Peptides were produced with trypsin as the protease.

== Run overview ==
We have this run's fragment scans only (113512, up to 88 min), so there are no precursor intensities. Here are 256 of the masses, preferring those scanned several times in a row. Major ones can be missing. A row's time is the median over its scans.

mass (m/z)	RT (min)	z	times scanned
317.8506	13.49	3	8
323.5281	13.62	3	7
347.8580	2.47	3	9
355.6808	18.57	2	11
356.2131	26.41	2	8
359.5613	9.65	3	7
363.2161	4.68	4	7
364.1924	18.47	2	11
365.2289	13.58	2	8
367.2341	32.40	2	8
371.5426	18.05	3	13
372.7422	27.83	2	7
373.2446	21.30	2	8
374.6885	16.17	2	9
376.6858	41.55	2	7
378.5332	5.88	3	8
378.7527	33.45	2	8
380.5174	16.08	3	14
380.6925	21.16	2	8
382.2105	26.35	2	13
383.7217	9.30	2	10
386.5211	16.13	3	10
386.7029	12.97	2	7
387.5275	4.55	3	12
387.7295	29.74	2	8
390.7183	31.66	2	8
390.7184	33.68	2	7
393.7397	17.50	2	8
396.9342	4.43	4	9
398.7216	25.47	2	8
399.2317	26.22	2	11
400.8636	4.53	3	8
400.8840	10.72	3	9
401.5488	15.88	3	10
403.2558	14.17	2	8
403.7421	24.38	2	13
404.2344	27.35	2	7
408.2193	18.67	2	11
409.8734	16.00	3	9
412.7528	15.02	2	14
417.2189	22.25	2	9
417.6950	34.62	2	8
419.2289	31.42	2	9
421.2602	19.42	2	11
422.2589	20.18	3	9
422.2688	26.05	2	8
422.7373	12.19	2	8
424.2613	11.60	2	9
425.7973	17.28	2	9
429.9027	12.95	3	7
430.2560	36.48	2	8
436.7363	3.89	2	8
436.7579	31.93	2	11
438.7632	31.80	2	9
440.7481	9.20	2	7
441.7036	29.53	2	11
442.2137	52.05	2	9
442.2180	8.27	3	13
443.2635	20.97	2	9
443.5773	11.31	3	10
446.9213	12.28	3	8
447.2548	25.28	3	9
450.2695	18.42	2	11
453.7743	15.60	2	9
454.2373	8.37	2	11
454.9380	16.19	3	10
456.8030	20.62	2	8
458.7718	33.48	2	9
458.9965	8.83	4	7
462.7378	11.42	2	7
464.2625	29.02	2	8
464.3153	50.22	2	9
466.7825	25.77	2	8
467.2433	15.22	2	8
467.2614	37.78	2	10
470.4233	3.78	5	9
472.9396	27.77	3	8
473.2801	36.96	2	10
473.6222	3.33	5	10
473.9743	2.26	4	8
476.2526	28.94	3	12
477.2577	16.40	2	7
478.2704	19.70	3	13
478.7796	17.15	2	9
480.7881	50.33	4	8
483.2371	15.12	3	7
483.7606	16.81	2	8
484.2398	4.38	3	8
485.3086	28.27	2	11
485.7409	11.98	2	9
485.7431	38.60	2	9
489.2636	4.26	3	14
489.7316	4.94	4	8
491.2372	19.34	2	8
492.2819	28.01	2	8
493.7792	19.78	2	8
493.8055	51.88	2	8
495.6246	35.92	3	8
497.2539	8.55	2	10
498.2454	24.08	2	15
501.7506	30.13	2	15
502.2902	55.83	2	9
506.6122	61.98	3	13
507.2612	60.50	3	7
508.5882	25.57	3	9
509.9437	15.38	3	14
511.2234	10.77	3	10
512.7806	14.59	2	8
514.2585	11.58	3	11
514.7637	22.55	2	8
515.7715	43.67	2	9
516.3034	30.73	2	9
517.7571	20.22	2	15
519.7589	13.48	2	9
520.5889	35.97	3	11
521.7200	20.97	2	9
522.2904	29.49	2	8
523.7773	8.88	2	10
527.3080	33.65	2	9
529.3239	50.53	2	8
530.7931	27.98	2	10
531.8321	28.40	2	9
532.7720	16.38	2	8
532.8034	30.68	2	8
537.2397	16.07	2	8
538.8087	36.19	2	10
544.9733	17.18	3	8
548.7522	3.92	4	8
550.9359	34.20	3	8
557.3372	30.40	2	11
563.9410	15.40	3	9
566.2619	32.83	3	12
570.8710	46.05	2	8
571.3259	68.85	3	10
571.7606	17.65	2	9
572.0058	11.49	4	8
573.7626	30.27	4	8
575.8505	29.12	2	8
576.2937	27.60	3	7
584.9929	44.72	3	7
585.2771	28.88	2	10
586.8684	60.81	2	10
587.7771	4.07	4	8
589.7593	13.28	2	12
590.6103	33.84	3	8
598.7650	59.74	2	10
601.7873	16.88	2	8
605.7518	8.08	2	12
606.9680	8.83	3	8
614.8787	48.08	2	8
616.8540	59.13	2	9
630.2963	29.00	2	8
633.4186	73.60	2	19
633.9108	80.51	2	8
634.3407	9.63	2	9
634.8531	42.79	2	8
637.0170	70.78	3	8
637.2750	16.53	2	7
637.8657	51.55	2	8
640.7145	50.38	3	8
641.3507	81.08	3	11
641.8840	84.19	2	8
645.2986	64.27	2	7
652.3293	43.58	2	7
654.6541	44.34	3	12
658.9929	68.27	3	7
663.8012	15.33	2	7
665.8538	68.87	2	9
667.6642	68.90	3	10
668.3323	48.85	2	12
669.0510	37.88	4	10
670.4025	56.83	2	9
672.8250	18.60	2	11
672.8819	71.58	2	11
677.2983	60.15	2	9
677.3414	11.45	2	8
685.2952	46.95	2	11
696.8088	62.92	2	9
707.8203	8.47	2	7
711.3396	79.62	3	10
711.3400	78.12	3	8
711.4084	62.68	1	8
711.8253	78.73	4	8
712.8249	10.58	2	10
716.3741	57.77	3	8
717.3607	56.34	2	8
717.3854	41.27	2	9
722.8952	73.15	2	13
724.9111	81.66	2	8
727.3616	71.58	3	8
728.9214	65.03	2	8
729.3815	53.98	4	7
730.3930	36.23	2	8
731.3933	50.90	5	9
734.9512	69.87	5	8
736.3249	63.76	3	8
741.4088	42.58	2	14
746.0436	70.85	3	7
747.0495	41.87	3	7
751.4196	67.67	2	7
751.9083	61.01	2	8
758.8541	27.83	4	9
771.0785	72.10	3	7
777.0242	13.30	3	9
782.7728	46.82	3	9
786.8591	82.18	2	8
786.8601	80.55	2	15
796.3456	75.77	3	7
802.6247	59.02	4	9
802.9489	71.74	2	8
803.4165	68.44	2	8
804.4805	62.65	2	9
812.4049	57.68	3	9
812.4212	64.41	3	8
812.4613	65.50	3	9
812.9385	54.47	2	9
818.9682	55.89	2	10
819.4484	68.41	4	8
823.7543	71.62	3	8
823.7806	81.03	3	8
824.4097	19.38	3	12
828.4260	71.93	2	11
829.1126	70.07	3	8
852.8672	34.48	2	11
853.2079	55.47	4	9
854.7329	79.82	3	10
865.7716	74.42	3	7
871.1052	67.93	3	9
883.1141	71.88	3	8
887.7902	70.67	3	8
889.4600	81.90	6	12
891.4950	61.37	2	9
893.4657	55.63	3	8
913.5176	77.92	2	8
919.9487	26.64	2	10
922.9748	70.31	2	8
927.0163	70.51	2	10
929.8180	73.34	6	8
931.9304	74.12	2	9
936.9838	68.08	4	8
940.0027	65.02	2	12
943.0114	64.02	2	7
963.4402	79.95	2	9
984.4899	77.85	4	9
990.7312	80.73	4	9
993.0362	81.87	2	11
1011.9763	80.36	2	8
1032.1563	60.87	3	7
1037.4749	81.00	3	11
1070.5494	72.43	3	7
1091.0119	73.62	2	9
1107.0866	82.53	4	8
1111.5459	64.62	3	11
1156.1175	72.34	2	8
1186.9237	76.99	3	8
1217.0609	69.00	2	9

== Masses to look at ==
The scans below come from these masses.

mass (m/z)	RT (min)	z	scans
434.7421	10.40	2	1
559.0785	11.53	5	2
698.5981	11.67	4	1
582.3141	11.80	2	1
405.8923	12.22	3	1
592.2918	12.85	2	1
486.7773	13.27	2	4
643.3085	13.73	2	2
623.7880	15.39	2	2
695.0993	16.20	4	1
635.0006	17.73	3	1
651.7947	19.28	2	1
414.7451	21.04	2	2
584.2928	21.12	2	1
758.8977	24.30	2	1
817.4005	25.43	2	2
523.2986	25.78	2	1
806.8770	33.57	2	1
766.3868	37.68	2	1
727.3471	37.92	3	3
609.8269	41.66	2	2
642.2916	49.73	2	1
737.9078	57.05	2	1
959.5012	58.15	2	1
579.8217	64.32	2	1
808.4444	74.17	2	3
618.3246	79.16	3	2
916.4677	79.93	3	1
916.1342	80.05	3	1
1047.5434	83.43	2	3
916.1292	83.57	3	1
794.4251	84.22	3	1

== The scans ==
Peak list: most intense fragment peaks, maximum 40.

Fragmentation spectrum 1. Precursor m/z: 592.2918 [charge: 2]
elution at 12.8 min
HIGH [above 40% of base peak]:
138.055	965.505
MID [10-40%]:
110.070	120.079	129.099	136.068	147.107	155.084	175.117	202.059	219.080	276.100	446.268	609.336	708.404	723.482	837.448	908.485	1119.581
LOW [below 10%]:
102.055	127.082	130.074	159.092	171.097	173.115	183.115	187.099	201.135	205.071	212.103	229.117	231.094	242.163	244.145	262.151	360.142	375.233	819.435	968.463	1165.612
Labelled peaks: 175.117 -> y1+ +R, 262.151 -> y2+ +S, 375.233 -> y3+ +I, 446.268 -> y4+ +A, 609.336 -> y5+ +Y, 708.404 -> y6+ +V, 837.448 -> y7+ +E, 908.485 -> y8+ +A, 965.505 -> y9+ +G, 219.080 -> b2+ +AM[+15.9949], 276.100 -> b3+ +G, 819.435 -> y7-H2O+, 212.103 -> b3-CH4SO+, 229.117 -> int EV, 102.055 -> imm. E
Plausible peptides:
1. AM[+15.9949]GAEVYAISR (99%)

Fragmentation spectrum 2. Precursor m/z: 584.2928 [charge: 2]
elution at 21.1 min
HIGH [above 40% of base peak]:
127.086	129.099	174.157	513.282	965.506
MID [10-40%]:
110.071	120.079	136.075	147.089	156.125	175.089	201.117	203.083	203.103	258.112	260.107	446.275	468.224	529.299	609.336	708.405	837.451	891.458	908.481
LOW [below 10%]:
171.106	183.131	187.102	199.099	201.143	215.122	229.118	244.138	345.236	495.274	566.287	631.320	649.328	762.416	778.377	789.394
Against scan 1, this peptide measures about 16.00 Da lighter. Recurring here: scan 1's y4+, y5+, y6+, y7+, y8+ and y9+. Moved by the same mass: that scan's b2+ to 203.083, b3+ to 260.107.
Labelled peaks: 446.275 -> y4+, 609.336 -> y5+ +Y, 708.405 -> y6+ +V, 837.451 -> y7+ +E, 908.481 -> y8+ +A, 965.506 -> y9+ +G, 203.083 -> b2+ +AM, 260.107 -> b3+ +G, 244.138 -> y2-H2O+, 891.458 -> y8-NH3+, 175.089 -> a2+, 136.075 -> imm. Y
Plausible peptides:
1. AMGAEVYAISR (99%)

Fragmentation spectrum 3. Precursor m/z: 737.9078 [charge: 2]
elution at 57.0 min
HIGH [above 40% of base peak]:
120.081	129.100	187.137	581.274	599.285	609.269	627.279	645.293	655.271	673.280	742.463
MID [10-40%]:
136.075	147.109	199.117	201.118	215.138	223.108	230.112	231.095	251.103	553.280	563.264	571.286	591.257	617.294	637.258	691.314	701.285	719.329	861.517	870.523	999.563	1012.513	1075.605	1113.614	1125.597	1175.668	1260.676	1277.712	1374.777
Labelled peaks: 742.463 -> y6+, 870.523 -> y7+ +Q, 999.563 -> y8+ +E, 1113.614 -> y9+ +N, 1260.676 -> y10+ +F, 215.138 -> b2+ +TI, 120.081 -> imm. F
Plausible peptides:
1. TIFNEQPLLFPR (90%)

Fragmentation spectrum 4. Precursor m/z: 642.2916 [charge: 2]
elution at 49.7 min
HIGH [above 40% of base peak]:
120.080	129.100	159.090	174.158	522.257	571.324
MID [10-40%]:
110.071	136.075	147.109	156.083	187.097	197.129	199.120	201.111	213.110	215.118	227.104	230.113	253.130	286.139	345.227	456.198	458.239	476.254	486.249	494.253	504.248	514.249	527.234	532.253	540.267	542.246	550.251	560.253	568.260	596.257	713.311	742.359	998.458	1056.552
Labelled peaks: 456.198 -> y4+, 527.234 -> y5+ +A, 713.311 -> y6+ +W, 998.458 -> y9+ +DAV, 286.139 -> b3+ +ADV, 110.071 -> imm. H, 159.090 -> imm. W
Plausible peptides:
1. ADVDAVWAGWGH (60%)
2. another sequence or form (40%)

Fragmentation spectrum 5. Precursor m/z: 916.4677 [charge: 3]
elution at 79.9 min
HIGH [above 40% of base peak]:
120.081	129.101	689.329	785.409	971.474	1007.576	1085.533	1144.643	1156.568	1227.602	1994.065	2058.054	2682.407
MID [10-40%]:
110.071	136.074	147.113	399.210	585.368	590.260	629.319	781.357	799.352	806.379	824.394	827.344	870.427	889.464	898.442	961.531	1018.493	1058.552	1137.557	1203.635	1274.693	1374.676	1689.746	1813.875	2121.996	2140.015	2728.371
Labelled peaks: 147.113 -> y1+ +K, 1007.576 -> y9+, 1144.643 -> y10+ +H, 2058.054 -> y18+, 590.260 -> b6+, 689.329 -> b7+ +V, 1085.533 -> b11+, 2140.015 -> b20+, 129.101 -> y1-H2O+, 1994.065 -> y18-CH4SO+, 2121.996 -> b20-H2O+, 110.071 -> imm. H, 120.081 -> imm. F
Plausible peptides:
1. KGSMADVPADLM[+15.9949]EQIHGLETLFTVK isolated at M+1 (90%)

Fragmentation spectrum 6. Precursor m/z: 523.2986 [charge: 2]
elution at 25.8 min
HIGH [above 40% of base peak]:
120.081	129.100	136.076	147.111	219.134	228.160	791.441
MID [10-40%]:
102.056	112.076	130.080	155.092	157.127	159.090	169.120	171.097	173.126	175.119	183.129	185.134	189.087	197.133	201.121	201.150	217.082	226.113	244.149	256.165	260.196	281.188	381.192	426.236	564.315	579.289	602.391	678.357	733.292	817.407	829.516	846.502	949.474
Labelled peaks: 147.111 -> y1+ +K, 260.196 -> y2+ +L, 602.391 -> y6+, 829.516 -> y8+ +NL, 217.082 -> b2+ +SE, 189.087 -> a2+, 102.056 -> imm. E
Plausible peptides:
1. SENLATGILK (65%)
2. another sequence or form (35%)

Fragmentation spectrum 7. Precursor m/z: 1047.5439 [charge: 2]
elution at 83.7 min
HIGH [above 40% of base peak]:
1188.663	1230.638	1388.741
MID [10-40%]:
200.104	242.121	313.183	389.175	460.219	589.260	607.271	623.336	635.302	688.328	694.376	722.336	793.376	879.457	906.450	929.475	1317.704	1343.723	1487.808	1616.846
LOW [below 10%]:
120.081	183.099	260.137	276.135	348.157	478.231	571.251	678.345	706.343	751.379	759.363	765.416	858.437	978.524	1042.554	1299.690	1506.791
Labelled peaks: 623.336 -> y5+, 694.376 -> y6+ +A, 765.416 -> y7+ +A, 879.457 -> y8+ +N, 978.524 -> y9+ +V, 1188.663 -> y11+ +PL, 1317.704 -> y12+ +E, 1388.741 -> y13+ +A, 1487.808 -> y14+ +V, 1616.846 -> y15+ +E, 478.231 -> b5+, 607.271 -> b6+ +E, 706.343 -> b7+ +V, 1299.690 -> y12-H2O+, 460.219 -> b5-H2O+, 589.260 -> b6-H2O+, 688.328 -> b7-H2O+, 759.363 -> b8-H2O+, 678.345 -> a7+, 348.157 -> int FAE, 120.081 -> imm. F
Plausible peptides:
1. SATFAEVAEPLVNAAYEAIK (99%)

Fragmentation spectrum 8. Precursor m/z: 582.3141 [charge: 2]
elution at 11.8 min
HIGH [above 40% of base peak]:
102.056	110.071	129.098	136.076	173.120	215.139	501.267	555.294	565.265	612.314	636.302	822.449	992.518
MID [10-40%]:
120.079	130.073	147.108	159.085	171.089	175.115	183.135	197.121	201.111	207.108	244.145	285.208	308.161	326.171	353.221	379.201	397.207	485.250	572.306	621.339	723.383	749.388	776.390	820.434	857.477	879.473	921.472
Labelled peaks: 723.383 -> y7+, 822.449 -> y8+ +V, 612.314 -> b6+, 110.071 -> imm. H
Plausible peptides:
1. VNQVGNIVHPS (45%)
2. another sequence or form (55%)

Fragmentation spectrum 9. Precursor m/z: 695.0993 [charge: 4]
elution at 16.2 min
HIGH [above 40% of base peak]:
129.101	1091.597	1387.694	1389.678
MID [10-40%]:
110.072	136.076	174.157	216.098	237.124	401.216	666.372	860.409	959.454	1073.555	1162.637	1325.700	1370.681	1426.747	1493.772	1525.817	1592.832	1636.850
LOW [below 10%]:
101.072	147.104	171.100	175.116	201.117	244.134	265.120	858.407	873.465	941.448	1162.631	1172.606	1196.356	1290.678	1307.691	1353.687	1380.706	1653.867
Labelled peaks: 401.216 -> y3+ +PER, 666.372 -> y5+ +HK, 1091.597 -> y9+, 1162.631 -> y10+ +A, 1325.700 -> y11+ +Y, 1426.747 -> y12+ +T, 1525.817 -> y13+ +V, 1653.867 -> y14+ +Q, 858.407 -> b8+, 959.454 -> b9+ +T, 1307.691 -> y11-H2O+, 1636.850 -> y14-NH3+, 941.448 -> b9-H2O+, 237.124 -> int TY-CO, 265.120 -> int TY, 101.072 -> imm. Q, 110.072 -> imm. H, 136.076 -> imm. Y
Plausible peptides:
1. VKDPETGMTYQVTYAPSLQHKPER isolated at M+2 (90%)

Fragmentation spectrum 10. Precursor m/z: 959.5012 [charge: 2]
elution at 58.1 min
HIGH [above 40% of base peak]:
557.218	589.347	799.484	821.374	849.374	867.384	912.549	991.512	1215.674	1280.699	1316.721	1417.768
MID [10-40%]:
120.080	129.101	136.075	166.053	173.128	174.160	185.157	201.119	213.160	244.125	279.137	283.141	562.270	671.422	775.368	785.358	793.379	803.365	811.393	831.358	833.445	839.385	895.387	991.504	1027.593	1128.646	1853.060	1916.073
Labelled peaks: 589.347 -> y5+, 799.484 -> y7+ +PL, 1027.593 -> y9+ +DL, 1128.646 -> y10+ +T, 1215.674 -> y11+ +S, 1316.721 -> y12+ +T, 1417.768 -> y13+ +T, 173.128 -> a2+, 120.080 -> imm. F
Plausible peptides:
1. SLNGETTSTDLPLPAVFR (99%)

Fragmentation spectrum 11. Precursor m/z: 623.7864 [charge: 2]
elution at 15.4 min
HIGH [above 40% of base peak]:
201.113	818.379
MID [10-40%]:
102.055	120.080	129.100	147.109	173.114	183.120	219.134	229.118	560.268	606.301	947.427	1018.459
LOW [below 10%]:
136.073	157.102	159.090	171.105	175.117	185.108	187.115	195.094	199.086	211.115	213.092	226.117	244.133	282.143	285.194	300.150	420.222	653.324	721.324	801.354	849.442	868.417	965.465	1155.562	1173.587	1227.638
Labelled peaks: 175.117 -> y1+ +R, 420.222 -> y4+ +SSA, 606.301 -> y5+ +W, 721.324 -> y6+ +D, 818.379 -> y7+ +P, 947.427 -> y8+ +E, 1018.459 -> y9+ +A, 229.118 -> b2+ +EV, 300.150 -> b3+ +A, 801.354 -> y7-NH3+, 282.143 -> b3-H2O+, 102.055 -> a1+, 159.090 -> imm. W
Plausible peptides:
1. EVAEPDWSSAR (99%)

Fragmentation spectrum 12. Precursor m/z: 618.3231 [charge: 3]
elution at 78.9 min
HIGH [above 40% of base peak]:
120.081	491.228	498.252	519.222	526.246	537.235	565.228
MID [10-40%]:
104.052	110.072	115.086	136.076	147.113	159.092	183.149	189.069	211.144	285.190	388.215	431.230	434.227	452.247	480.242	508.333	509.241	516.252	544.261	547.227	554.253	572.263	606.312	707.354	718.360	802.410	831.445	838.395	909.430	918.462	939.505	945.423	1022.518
Labelled peaks: 147.113 -> y1+ +K, 434.227 -> y4+ +ATD, 606.312 -> y6+ +AT, 707.354 -> y7+ +T, 838.395 -> y8+ +M, 909.430 -> y9+ +A, 1022.518 -> y10+ +L, 189.069 -> b2+ +MG, 718.360 -> b7+, 831.445 -> b8+ +I, 431.230 -> int PIYG, 104.052 -> imm. M, 136.076 -> imm. Y
Plausible peptides:
1. MGVPIYGILAMTATATDK (99%)

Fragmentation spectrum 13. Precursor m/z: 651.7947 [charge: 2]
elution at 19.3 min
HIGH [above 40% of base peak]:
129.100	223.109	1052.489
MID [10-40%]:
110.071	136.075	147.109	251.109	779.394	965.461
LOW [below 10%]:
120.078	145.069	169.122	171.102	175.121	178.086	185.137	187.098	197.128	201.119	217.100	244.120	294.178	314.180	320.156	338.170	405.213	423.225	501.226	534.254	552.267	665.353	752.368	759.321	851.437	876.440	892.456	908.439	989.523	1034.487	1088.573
Labelled peaks: 294.178 -> y2+ +FK, 423.225 -> y3+ +E, 552.267 -> y4+ +E, 665.353 -> y5+ +L, 779.394 -> y6+ +N, 908.439 -> y7+ +E, 965.461 -> y8+ +G, 1052.489 -> y9+ +S, 405.213 -> y3-H2O+, 534.254 -> y4-H2O+, 1034.487 -> y9-H2O+, 223.109 -> a2+, 136.075 -> imm. Y
Plausible peptides:
1. SYSGENLEEFK (99%)

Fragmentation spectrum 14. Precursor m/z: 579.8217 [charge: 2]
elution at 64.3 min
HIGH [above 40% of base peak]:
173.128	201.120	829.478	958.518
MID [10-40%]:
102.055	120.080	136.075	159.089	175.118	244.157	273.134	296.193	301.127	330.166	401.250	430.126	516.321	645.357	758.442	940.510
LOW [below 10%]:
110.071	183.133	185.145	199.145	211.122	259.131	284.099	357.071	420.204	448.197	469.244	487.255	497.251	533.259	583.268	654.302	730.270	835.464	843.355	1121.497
Labelled peaks: 175.118 -> y1+ +R, 645.357 -> y5+, 758.442 -> y6+ +L, 829.478 -> y7+ +A, 958.518 -> y8+ +E, 201.120 -> b2+ +SL, 330.166 -> b3+ +E, 940.510 -> y8-H2O+, 173.128 -> a2+, 102.055 -> imm. E
Plausible peptides:
1. SLEALEDLLR (99%)

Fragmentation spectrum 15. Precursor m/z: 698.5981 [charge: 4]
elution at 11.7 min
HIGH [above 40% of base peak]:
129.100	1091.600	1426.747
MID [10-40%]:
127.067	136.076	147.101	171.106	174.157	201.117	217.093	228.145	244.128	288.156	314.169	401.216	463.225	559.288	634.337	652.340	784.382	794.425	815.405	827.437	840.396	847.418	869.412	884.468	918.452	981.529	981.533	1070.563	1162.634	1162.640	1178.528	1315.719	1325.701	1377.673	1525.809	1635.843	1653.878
Labelled peaks: 401.216 -> y3+ +PER, 794.425 -> y6+ +QHK, 1091.600 -> y9+ +PSL, 1162.634 -> y10+ +A, 1325.701 -> y11+ +Y, 1426.747 -> y12+ +T, 1525.809 -> y13+ +V, 1653.878 -> y14+ +Q, 827.437 -> y14++, 1635.843 -> y14-H2O+, 652.340 -> b6-H2O+, 136.076 -> imm. Y
Plausible peptides:
1. VKDPETGM[+15.9949]TYQVTYAPSLQHKPER (90%)

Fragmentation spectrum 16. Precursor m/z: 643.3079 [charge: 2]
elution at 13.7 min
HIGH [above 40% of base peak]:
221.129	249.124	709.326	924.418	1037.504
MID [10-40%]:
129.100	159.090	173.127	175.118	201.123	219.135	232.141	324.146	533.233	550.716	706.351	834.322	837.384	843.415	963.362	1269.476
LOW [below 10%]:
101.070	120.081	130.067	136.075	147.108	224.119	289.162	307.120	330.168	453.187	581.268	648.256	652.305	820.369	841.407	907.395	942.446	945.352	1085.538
Labelled peaks: 175.118 -> y1+ +R, 289.162 -> y2+ +N, 581.268 -> y4+ +YE, 652.305 -> y5+ +A, 709.326 -> y6+ +G, 837.384 -> y7+ +Q, 924.418 -> y8+ +S, 1037.504 -> y9+ +I, 249.124 -> b2+ +TF, 907.395 -> y8-NH3+, 221.129 -> a2+, 173.127 -> int IS-CO, 201.123 -> int IS, 101.070 -> imm. Q, 120.081 -> imm. F, 136.075 -> imm. Y
Plausible peptides:
1. TFISQGAYENR (90%)

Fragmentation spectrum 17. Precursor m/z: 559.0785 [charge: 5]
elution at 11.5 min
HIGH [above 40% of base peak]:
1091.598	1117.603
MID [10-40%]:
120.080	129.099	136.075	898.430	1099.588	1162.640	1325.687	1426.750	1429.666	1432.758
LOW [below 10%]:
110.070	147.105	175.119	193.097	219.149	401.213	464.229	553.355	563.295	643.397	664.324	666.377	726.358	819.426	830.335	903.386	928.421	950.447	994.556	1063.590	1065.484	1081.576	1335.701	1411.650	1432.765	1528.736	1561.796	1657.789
Same neutral mass as scan 15, in a different charge state and at about the same time. Shared peaks include that scan's y3+, y9+, y10+, y11+ and y12+.
Labelled peaks: 175.119 -> y1+ +R, 401.213 -> y3+ +PE, 666.377 -> y5+ +HK, 994.556 -> y8+ +SLQ, 1091.598 -> y9+ +P, 1162.640 -> y10+ +A, 1325.687 -> y11+ +Y, 1426.750 -> y12+ +T, 563.295 -> int PSLQH, 110.070 -> imm. H, 136.075 -> imm. Y
Plausible peptides:
1. VKDPETGM[+15.9949]TYQVTYAPSLQHKPER (90%)

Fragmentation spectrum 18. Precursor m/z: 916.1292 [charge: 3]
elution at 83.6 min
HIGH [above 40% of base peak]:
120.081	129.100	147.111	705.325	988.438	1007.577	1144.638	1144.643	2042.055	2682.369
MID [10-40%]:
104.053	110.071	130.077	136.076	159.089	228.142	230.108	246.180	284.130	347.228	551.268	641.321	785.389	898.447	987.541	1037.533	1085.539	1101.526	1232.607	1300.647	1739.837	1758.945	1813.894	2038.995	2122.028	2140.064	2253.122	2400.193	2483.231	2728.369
Labelled peaks: 147.111 -> y1+ +K, 246.180 -> y2+ +V, 347.228 -> y3+ +T, 1007.577 -> y9+, 1144.638 -> y10+ +H, 1758.945 -> y15+, 2042.055 -> y18+ +PAD, 705.325 -> b7+, 988.438 -> b10+ +PAD, 1101.526 -> b11+ +L, 551.268 -> b11++, 1739.837 -> b16+, 2038.995 -> b19+ +GLE, 2253.122 -> b21+ +TL, 2400.193 -> b22+ +F, 1300.647 -> b24++ +TV, 1037.533 -> b11-CH4SO+, 2122.028 -> b20-H2O+, 2483.231 -> b23-H2O+, 104.053 -> imm. M, 110.071 -> imm. H, 120.081 -> imm. F
Plausible peptides:
1. KGSM[+15.9949]ADVPADLMEQIHGLETLFTVK (90%)

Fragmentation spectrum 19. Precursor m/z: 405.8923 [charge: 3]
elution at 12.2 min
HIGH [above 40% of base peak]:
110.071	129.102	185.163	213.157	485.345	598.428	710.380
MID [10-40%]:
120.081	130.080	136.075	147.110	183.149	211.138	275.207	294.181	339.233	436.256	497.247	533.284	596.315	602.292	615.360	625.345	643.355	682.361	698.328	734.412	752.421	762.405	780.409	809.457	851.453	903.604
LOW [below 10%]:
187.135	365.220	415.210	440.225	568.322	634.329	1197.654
Labelled peaks: 147.110 -> y1+ +K, 294.181 -> y2+ +F, 365.220 -> y3+ +A, 436.256 -> y4+ +A, 643.355 -> b5+, 780.409 -> b6+ +H, 851.453 -> b7+ +A, 129.102 -> y1-H2O+, 415.210 -> b3-H2O+, 625.345 -> b5-H2O+, 762.405 -> b6-H2O+, 615.360 -> a5+, 752.421 -> a6+, 110.071 -> imm. H, 120.081 -> imm. F
Plausible peptides:
1. EFRPLHAAFK (99%)

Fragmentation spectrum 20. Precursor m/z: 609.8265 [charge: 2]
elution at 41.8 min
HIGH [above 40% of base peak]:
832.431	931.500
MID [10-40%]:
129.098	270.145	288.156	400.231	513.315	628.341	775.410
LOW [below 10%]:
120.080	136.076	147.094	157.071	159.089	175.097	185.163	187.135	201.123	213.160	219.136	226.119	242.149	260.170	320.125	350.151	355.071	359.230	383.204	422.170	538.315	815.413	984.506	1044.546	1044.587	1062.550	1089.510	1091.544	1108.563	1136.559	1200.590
Labelled peaks: 400.231 -> y3+ +PQR, 513.315 -> y4+ +L, 628.341 -> y5+ +D, 775.410 -> y6+ +F, 832.431 -> y7+ +G, 931.500 -> y8+ +V, 1044.587 -> y9+ +I, 288.156 -> b3+ +SSI, 1044.546 -> b10+, 383.204 -> y3-NH3+, 815.413 -> y7-NH3+, 270.145 -> b3-H2O+, 201.123 -> int SI, 213.160 -> int IV, 226.119 -> int PQ, 320.125 -> int GFD, 120.080 -> imm. F
Plausible peptides:
1. SSIVGFDLPQR (99%)

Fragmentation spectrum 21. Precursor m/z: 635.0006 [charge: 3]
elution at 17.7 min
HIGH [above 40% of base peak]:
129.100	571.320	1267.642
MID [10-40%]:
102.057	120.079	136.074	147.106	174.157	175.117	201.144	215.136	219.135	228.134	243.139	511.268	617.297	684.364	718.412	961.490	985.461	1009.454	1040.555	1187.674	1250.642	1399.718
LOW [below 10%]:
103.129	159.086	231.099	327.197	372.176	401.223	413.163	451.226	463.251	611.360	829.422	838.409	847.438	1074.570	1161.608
Labelled peaks: 718.412 -> y6+, 847.438 -> y7+ +E, 961.490 -> y8+ +N, 1074.570 -> y9+ +L, 1161.608 -> y10+ +S, 243.139 -> b2+ +LE, 372.176 -> b3+ +E, 1399.718 -> y12-H2O+, 215.136 -> a2+
Plausible peptides:
1. LEELQQSLNESENIKK isolated at M+1 (90%)

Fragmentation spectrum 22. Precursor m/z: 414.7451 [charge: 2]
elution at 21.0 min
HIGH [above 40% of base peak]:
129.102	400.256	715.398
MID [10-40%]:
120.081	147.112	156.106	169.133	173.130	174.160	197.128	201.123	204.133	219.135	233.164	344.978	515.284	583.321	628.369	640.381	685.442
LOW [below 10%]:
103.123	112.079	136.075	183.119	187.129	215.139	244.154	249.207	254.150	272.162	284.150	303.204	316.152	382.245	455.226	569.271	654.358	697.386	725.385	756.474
Labelled peaks: 147.112 -> y1+ +K, 204.133 -> y2+ +G, 303.204 -> y3+ +V, 400.256 -> y4+ +P, 515.284 -> y5+ +D, 628.369 -> y6+ +L, 715.398 -> y7+ +S, 201.123 -> b2+ +LS, 129.102 -> y1-H2O+, 382.245 -> y4-H2O+, 697.386 -> y7-H2O+, 173.130 -> a2+, 169.133 -> int PV-CO, 197.128 -> int PV, 254.150 -> int PVG, 316.152 -> int SLD
Plausible peptides:
1. LSLDPVGK (99%)

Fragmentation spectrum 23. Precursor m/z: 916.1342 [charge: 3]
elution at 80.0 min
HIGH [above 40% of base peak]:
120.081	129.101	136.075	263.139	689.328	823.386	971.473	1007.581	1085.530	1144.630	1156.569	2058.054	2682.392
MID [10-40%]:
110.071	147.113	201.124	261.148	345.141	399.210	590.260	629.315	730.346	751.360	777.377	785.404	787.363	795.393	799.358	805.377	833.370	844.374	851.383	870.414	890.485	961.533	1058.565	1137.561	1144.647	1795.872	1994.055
Same precursor as scan 18, but 4 min earlier. A modification may sit on another residue here, which would move the fragments between the two sites. Shared peaks include that scan's y1+, y9+ and y10+.
Labelled peaks: 147.113 -> y1+ +K, 1007.581 -> y9+, 1144.630 -> y10+ +H, 2058.054 -> y18+, 590.260 -> b6+, 689.328 -> b7+ +V, 1085.530 -> b11+, 870.414 -> b16++, 129.101 -> y1-H2O+, 1994.055 -> y18-CH4SO+, 110.071 -> imm. H, 120.081 -> imm. F
Plausible peptides:
1. KGSMADVPADLM[+15.9949]EQIHGLETLFTVK (90%)

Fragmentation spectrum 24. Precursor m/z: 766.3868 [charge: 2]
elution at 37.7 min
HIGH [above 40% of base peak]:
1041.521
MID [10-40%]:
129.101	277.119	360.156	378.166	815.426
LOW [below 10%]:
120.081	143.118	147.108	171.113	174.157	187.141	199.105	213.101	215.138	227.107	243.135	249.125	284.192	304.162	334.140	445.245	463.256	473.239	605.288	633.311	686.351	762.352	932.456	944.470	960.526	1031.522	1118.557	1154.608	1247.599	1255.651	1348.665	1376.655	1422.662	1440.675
Labelled peaks: 304.162 -> y2+ +ER, 605.288 -> y5+ +TAE, 815.426 -> y7+ +PL, 944.470 -> y8+ +E, 1041.521 -> y9+ +P, 1154.608 -> y10+ +I, 1255.651 -> y11+ +T, 277.119 -> b2+ +FE, 378.166 -> b3+ +T, 360.156 -> b3-H2O+, 473.239 -> b4-H2O+, 249.125 -> a2+, 215.138 -> int TI, 120.081 -> imm. F
Plausible peptides:
1. FETIPEPLTAEER (99%)
Likely also present: AVLESVGIEVEEEK [z=2] - 171.113 -> b2+, 633.311 -> y5+, 762.352 -> y6+, 932.456 -> y8+, 1031.522 -> y9+, 1118.557 -> y10+, 1247.599 -> y11+

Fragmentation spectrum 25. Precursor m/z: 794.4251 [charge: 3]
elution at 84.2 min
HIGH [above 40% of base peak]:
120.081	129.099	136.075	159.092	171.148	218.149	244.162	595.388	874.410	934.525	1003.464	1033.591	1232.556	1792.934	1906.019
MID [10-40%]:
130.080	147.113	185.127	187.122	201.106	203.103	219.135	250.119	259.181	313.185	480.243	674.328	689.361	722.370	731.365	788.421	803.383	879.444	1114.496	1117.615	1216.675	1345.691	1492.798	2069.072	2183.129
Labelled peaks: 147.113 -> y1+ +K, 218.149 -> y2+ +A, 1117.615 -> y10+, 1216.675 -> y11+ +V, 1492.798 -> y13+ +FE, 1792.934 -> y16+ +NSV, 1906.019 -> y17+ +I, 2069.072 -> y18+ +Y, 2183.129 -> y19+ +N, 313.185 -> b3+ +VVN, 171.148 -> a2+, 788.421 -> p-H2O+++, 120.081 -> imm. F, 136.075 -> imm. Y
Plausible peptides:
1. VVNYINSVFEVIKDESEVVAK (90%)

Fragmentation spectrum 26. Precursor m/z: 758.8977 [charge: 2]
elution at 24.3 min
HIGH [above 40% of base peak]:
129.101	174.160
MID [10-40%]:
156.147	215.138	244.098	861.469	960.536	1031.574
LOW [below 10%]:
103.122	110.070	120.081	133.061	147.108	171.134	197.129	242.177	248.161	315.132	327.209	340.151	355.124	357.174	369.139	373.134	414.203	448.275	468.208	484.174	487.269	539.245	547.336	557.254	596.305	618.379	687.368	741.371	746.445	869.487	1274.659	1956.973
Labelled peaks: 248.161 -> y2+ +TK, 448.275 -> y4+ +TV, 547.336 -> y5+ +V, 618.379 -> y6+ +A, 746.445 -> y7+ +Q, 861.469 -> y8+ +D, 960.536 -> y9+ +V, 1031.574 -> y10+ +A, 1274.659 -> y12+ +DQ, 557.254 -> b5+, 129.101 -> y1-H2O+, 340.151 -> b3-H2O+, 468.208 -> b4-H2O+, 539.245 -> b5-H2O+, 215.138 -> a2+, 315.132 -> int DQA, 357.174 -> int IDQ
Plausible peptides:
1. EIDQAVDQAVTVTK (99%)

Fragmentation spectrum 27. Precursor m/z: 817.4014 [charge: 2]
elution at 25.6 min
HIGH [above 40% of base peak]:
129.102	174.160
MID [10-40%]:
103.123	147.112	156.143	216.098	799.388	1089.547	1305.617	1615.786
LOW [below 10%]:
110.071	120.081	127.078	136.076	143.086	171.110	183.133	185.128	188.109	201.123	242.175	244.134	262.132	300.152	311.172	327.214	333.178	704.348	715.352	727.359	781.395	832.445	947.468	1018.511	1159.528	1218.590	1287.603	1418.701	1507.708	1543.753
Labelled peaks: 147.112 -> y1+ +K, 333.178 -> y3+ +AD, 704.348 -> y6+ +IEE, 832.445 -> y7+ +K, 947.468 -> y8+ +D, 1018.511 -> y9+ +A, 1089.547 -> y10+ +A, 1218.590 -> y11+ +E, 1305.617 -> y12+ +S, 1418.701 -> y13+ +L, 216.098 -> b2+ +NT, 129.102 -> y1-H2O+, 244.134 -> y2-H2O+, 1287.603 -> y12-H2O+, 311.172 -> b3-H2O+
Plausible peptides:
1. NTLSEAADKIEEADK (99%)

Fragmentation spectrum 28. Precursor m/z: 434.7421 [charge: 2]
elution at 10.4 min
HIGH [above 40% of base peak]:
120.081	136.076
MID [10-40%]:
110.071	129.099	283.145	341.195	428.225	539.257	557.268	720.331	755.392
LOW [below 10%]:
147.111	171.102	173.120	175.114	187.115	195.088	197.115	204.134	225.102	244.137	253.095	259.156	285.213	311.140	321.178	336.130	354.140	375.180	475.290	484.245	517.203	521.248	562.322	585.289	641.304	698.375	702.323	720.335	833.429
Labelled peaks: 147.111 -> y1+ +K, 321.178 -> y3+ +SS, 484.245 -> y4+ +Y, 585.289 -> y5+ +T, 698.375 -> y6+ +I, 755.392 -> y7+ +G, 136.076 -> imm. Y
Plausible peptides:
1. LGITYSSK (99%)

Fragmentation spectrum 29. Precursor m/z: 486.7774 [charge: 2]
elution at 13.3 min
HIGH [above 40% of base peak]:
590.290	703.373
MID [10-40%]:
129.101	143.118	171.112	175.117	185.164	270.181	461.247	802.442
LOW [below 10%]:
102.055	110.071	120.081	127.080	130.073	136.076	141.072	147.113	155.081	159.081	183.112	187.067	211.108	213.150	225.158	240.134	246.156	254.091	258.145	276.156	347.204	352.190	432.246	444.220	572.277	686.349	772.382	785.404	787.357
Labelled peaks: 175.117 -> y1+ +R, 246.156 -> y2+ +A, 347.204 -> y3+ +T, 461.247 -> y4+ +N, 590.290 -> y5+ +E, 703.373 -> y6+ +L, 352.190 -> y6++, 802.442 -> y7+ +V, 171.112 -> b2+ +GL, 270.181 -> b3+ +V, 444.220 -> y4-NH3+, 572.277 -> y5-H2O+, 686.349 -> y6-NH3+, 143.118 -> a2+, 102.055 -> imm. E
Plausible peptides:
1. GLVLENTAR (99%)

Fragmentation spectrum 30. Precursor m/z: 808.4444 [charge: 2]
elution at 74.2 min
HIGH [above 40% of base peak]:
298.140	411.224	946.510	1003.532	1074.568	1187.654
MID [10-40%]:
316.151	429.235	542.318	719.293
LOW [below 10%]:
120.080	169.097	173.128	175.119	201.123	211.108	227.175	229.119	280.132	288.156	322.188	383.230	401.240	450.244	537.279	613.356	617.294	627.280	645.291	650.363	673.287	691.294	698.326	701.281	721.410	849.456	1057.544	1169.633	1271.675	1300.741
Labelled peaks: 175.119 -> y1+ +R, 322.188 -> y2+ +F, 450.244 -> y3+ +Q, 537.279 -> y4+ +S, 650.363 -> y5+ +L, 849.456 -> y7+ +QA, 946.510 -> y8+ +P, 1003.532 -> y9+ +G, 1074.568 -> y10+ +A, 1187.654 -> y11+ +L, 1300.741 -> y12+ +I, 229.119 -> b2+ +[+42.0106]-SV, 316.151 -> b3+ +S, 429.235 -> b4+ +I, 542.318 -> b5+ +L, 613.356 -> b6+ +A, 1057.544 -> y10-NH3+, 1169.633 -> y11-H2O+, 211.108 -> b2-H2O+, 298.140 -> b3-H2O+, 411.224 -> b4-H2O+, 201.123 -> a2+, 288.156 -> a3+, 401.240 -> a4+, 227.175 -> int IL, 120.080 -> imm. F
Plausible peptides:
1. [+42.0106]-SVSILAGPQALSQFR (99%)

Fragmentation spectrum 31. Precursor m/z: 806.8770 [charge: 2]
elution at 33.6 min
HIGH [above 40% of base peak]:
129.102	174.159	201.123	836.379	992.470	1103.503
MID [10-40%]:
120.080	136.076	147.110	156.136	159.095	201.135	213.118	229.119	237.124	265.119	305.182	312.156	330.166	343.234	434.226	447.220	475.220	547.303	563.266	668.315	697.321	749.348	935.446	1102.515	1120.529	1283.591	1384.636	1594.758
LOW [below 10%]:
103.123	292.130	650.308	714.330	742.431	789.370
Labelled peaks: 305.182 -> y3+ +GTK, 434.226 -> y4+ +E, 563.266 -> y5+ +E, 749.348 -> y6+ +W, 836.379 -> y7+ +S, 935.446 -> y8+ +V, 992.470 -> y9+ +G, 1120.529 -> y10+ +Q, 1283.591 -> y11+ +Y, 1384.636 -> y12+ +T, 229.119 -> b2+ +DI, 330.166 -> b3+ +T, 129.102 -> y1-H2O+, 1102.515 -> y10-H2O+, 1103.503 -> y10-NH3+, 312.156 -> b3-H2O+, 475.220 -> b4-H2O+, 201.123 -> a2+, 237.124 -> int TY-CO, 265.119 -> int TY, 292.130 -> int YQ, 136.076 -> imm. Y
Plausible peptides:
1. DITYQGVSWEEGTK (99%)

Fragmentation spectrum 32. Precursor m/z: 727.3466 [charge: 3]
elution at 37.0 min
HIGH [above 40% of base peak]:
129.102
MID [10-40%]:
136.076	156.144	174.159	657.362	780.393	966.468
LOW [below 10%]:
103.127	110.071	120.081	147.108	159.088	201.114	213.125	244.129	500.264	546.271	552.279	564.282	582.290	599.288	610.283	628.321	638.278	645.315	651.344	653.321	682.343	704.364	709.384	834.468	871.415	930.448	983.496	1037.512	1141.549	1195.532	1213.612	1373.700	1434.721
Labelled peaks: 552.279 -> y4+, 651.344 -> y5+ +V, 780.393 -> y6+ +E, 966.468 -> y7+ +W, 1037.512 -> y8+ +A, 930.448 -> b8+, 110.071 -> imm. H, 120.081 -> imm. F
Plausible peptides:
1. VHHLVNDDPN[+0.9840]AWEVFETR isolated at M+1 (60%)
2. VHHLVNDDPNAWEVFETR isolated at M+2 (25%)
3. another sequence or form (15%)
Either deamidation, or the instrument picked a heavier isotope.

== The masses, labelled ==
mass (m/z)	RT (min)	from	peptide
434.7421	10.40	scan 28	LGITYSSK
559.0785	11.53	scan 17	VKDPETGM[+15.9949]TYQVTYAPSLQHKPER
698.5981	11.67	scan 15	VKDPETGM[+15.9949]TYQVTYAPSLQHKPER
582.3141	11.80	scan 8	VNQVGNIVHPS (only a guess)
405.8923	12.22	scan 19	EFRPLHAAFK
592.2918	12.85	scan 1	AM[+15.9949]GAEVYAISR
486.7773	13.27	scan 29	GLVLENTAR
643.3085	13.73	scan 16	TFISQGAYENR
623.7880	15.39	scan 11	EVAEPDWSSAR
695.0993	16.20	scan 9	VKDPETGMTYQVTYAPSLQHKPER isolated at M+2
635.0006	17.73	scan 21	LEELQQSLNESENIKK isolated at M+1
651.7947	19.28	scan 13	SYSGENLEEFK
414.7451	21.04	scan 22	LSLDPVGK
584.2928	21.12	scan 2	AMGAEVYAISR
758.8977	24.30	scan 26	EIDQAVDQAVTVTK
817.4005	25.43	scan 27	NTLSEAADKIEEADK
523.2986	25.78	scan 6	SENLATGILK (uncertain)
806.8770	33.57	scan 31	DITYQGVSWEEGTK
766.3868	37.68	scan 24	FETIPEPLTAEER
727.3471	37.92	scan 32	VHHLVNDDPN[+0.9840]AWEVFETR isolated at M+1 (uncertain)
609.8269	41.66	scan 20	SSIVGFDLPQR
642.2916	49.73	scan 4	ADVDAVWAGWGH (uncertain)
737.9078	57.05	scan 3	TIFNEQPLLFPR
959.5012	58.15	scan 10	SLNGETTSTDLPLPAVFR
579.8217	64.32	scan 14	SLEALEDLLR
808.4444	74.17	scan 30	[+42.0106]-SVSILAGPQALSQFR
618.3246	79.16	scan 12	MGVPIYGILAMTATATDK
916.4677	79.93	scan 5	KGSMADVPADLM[+15.9949]EQIHGLETLFTVK isolated at M+1
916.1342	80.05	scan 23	KGSMADVPADLM[+15.9949]EQIHGLETLFTVK
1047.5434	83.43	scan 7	SATFAEVAEPLVNAAYEAIK
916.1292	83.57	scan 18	KGSM[+15.9949]ADVPADLMEQIHGLETLFTVK
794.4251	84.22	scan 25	VVNYINSVFEVIKDESEVVAK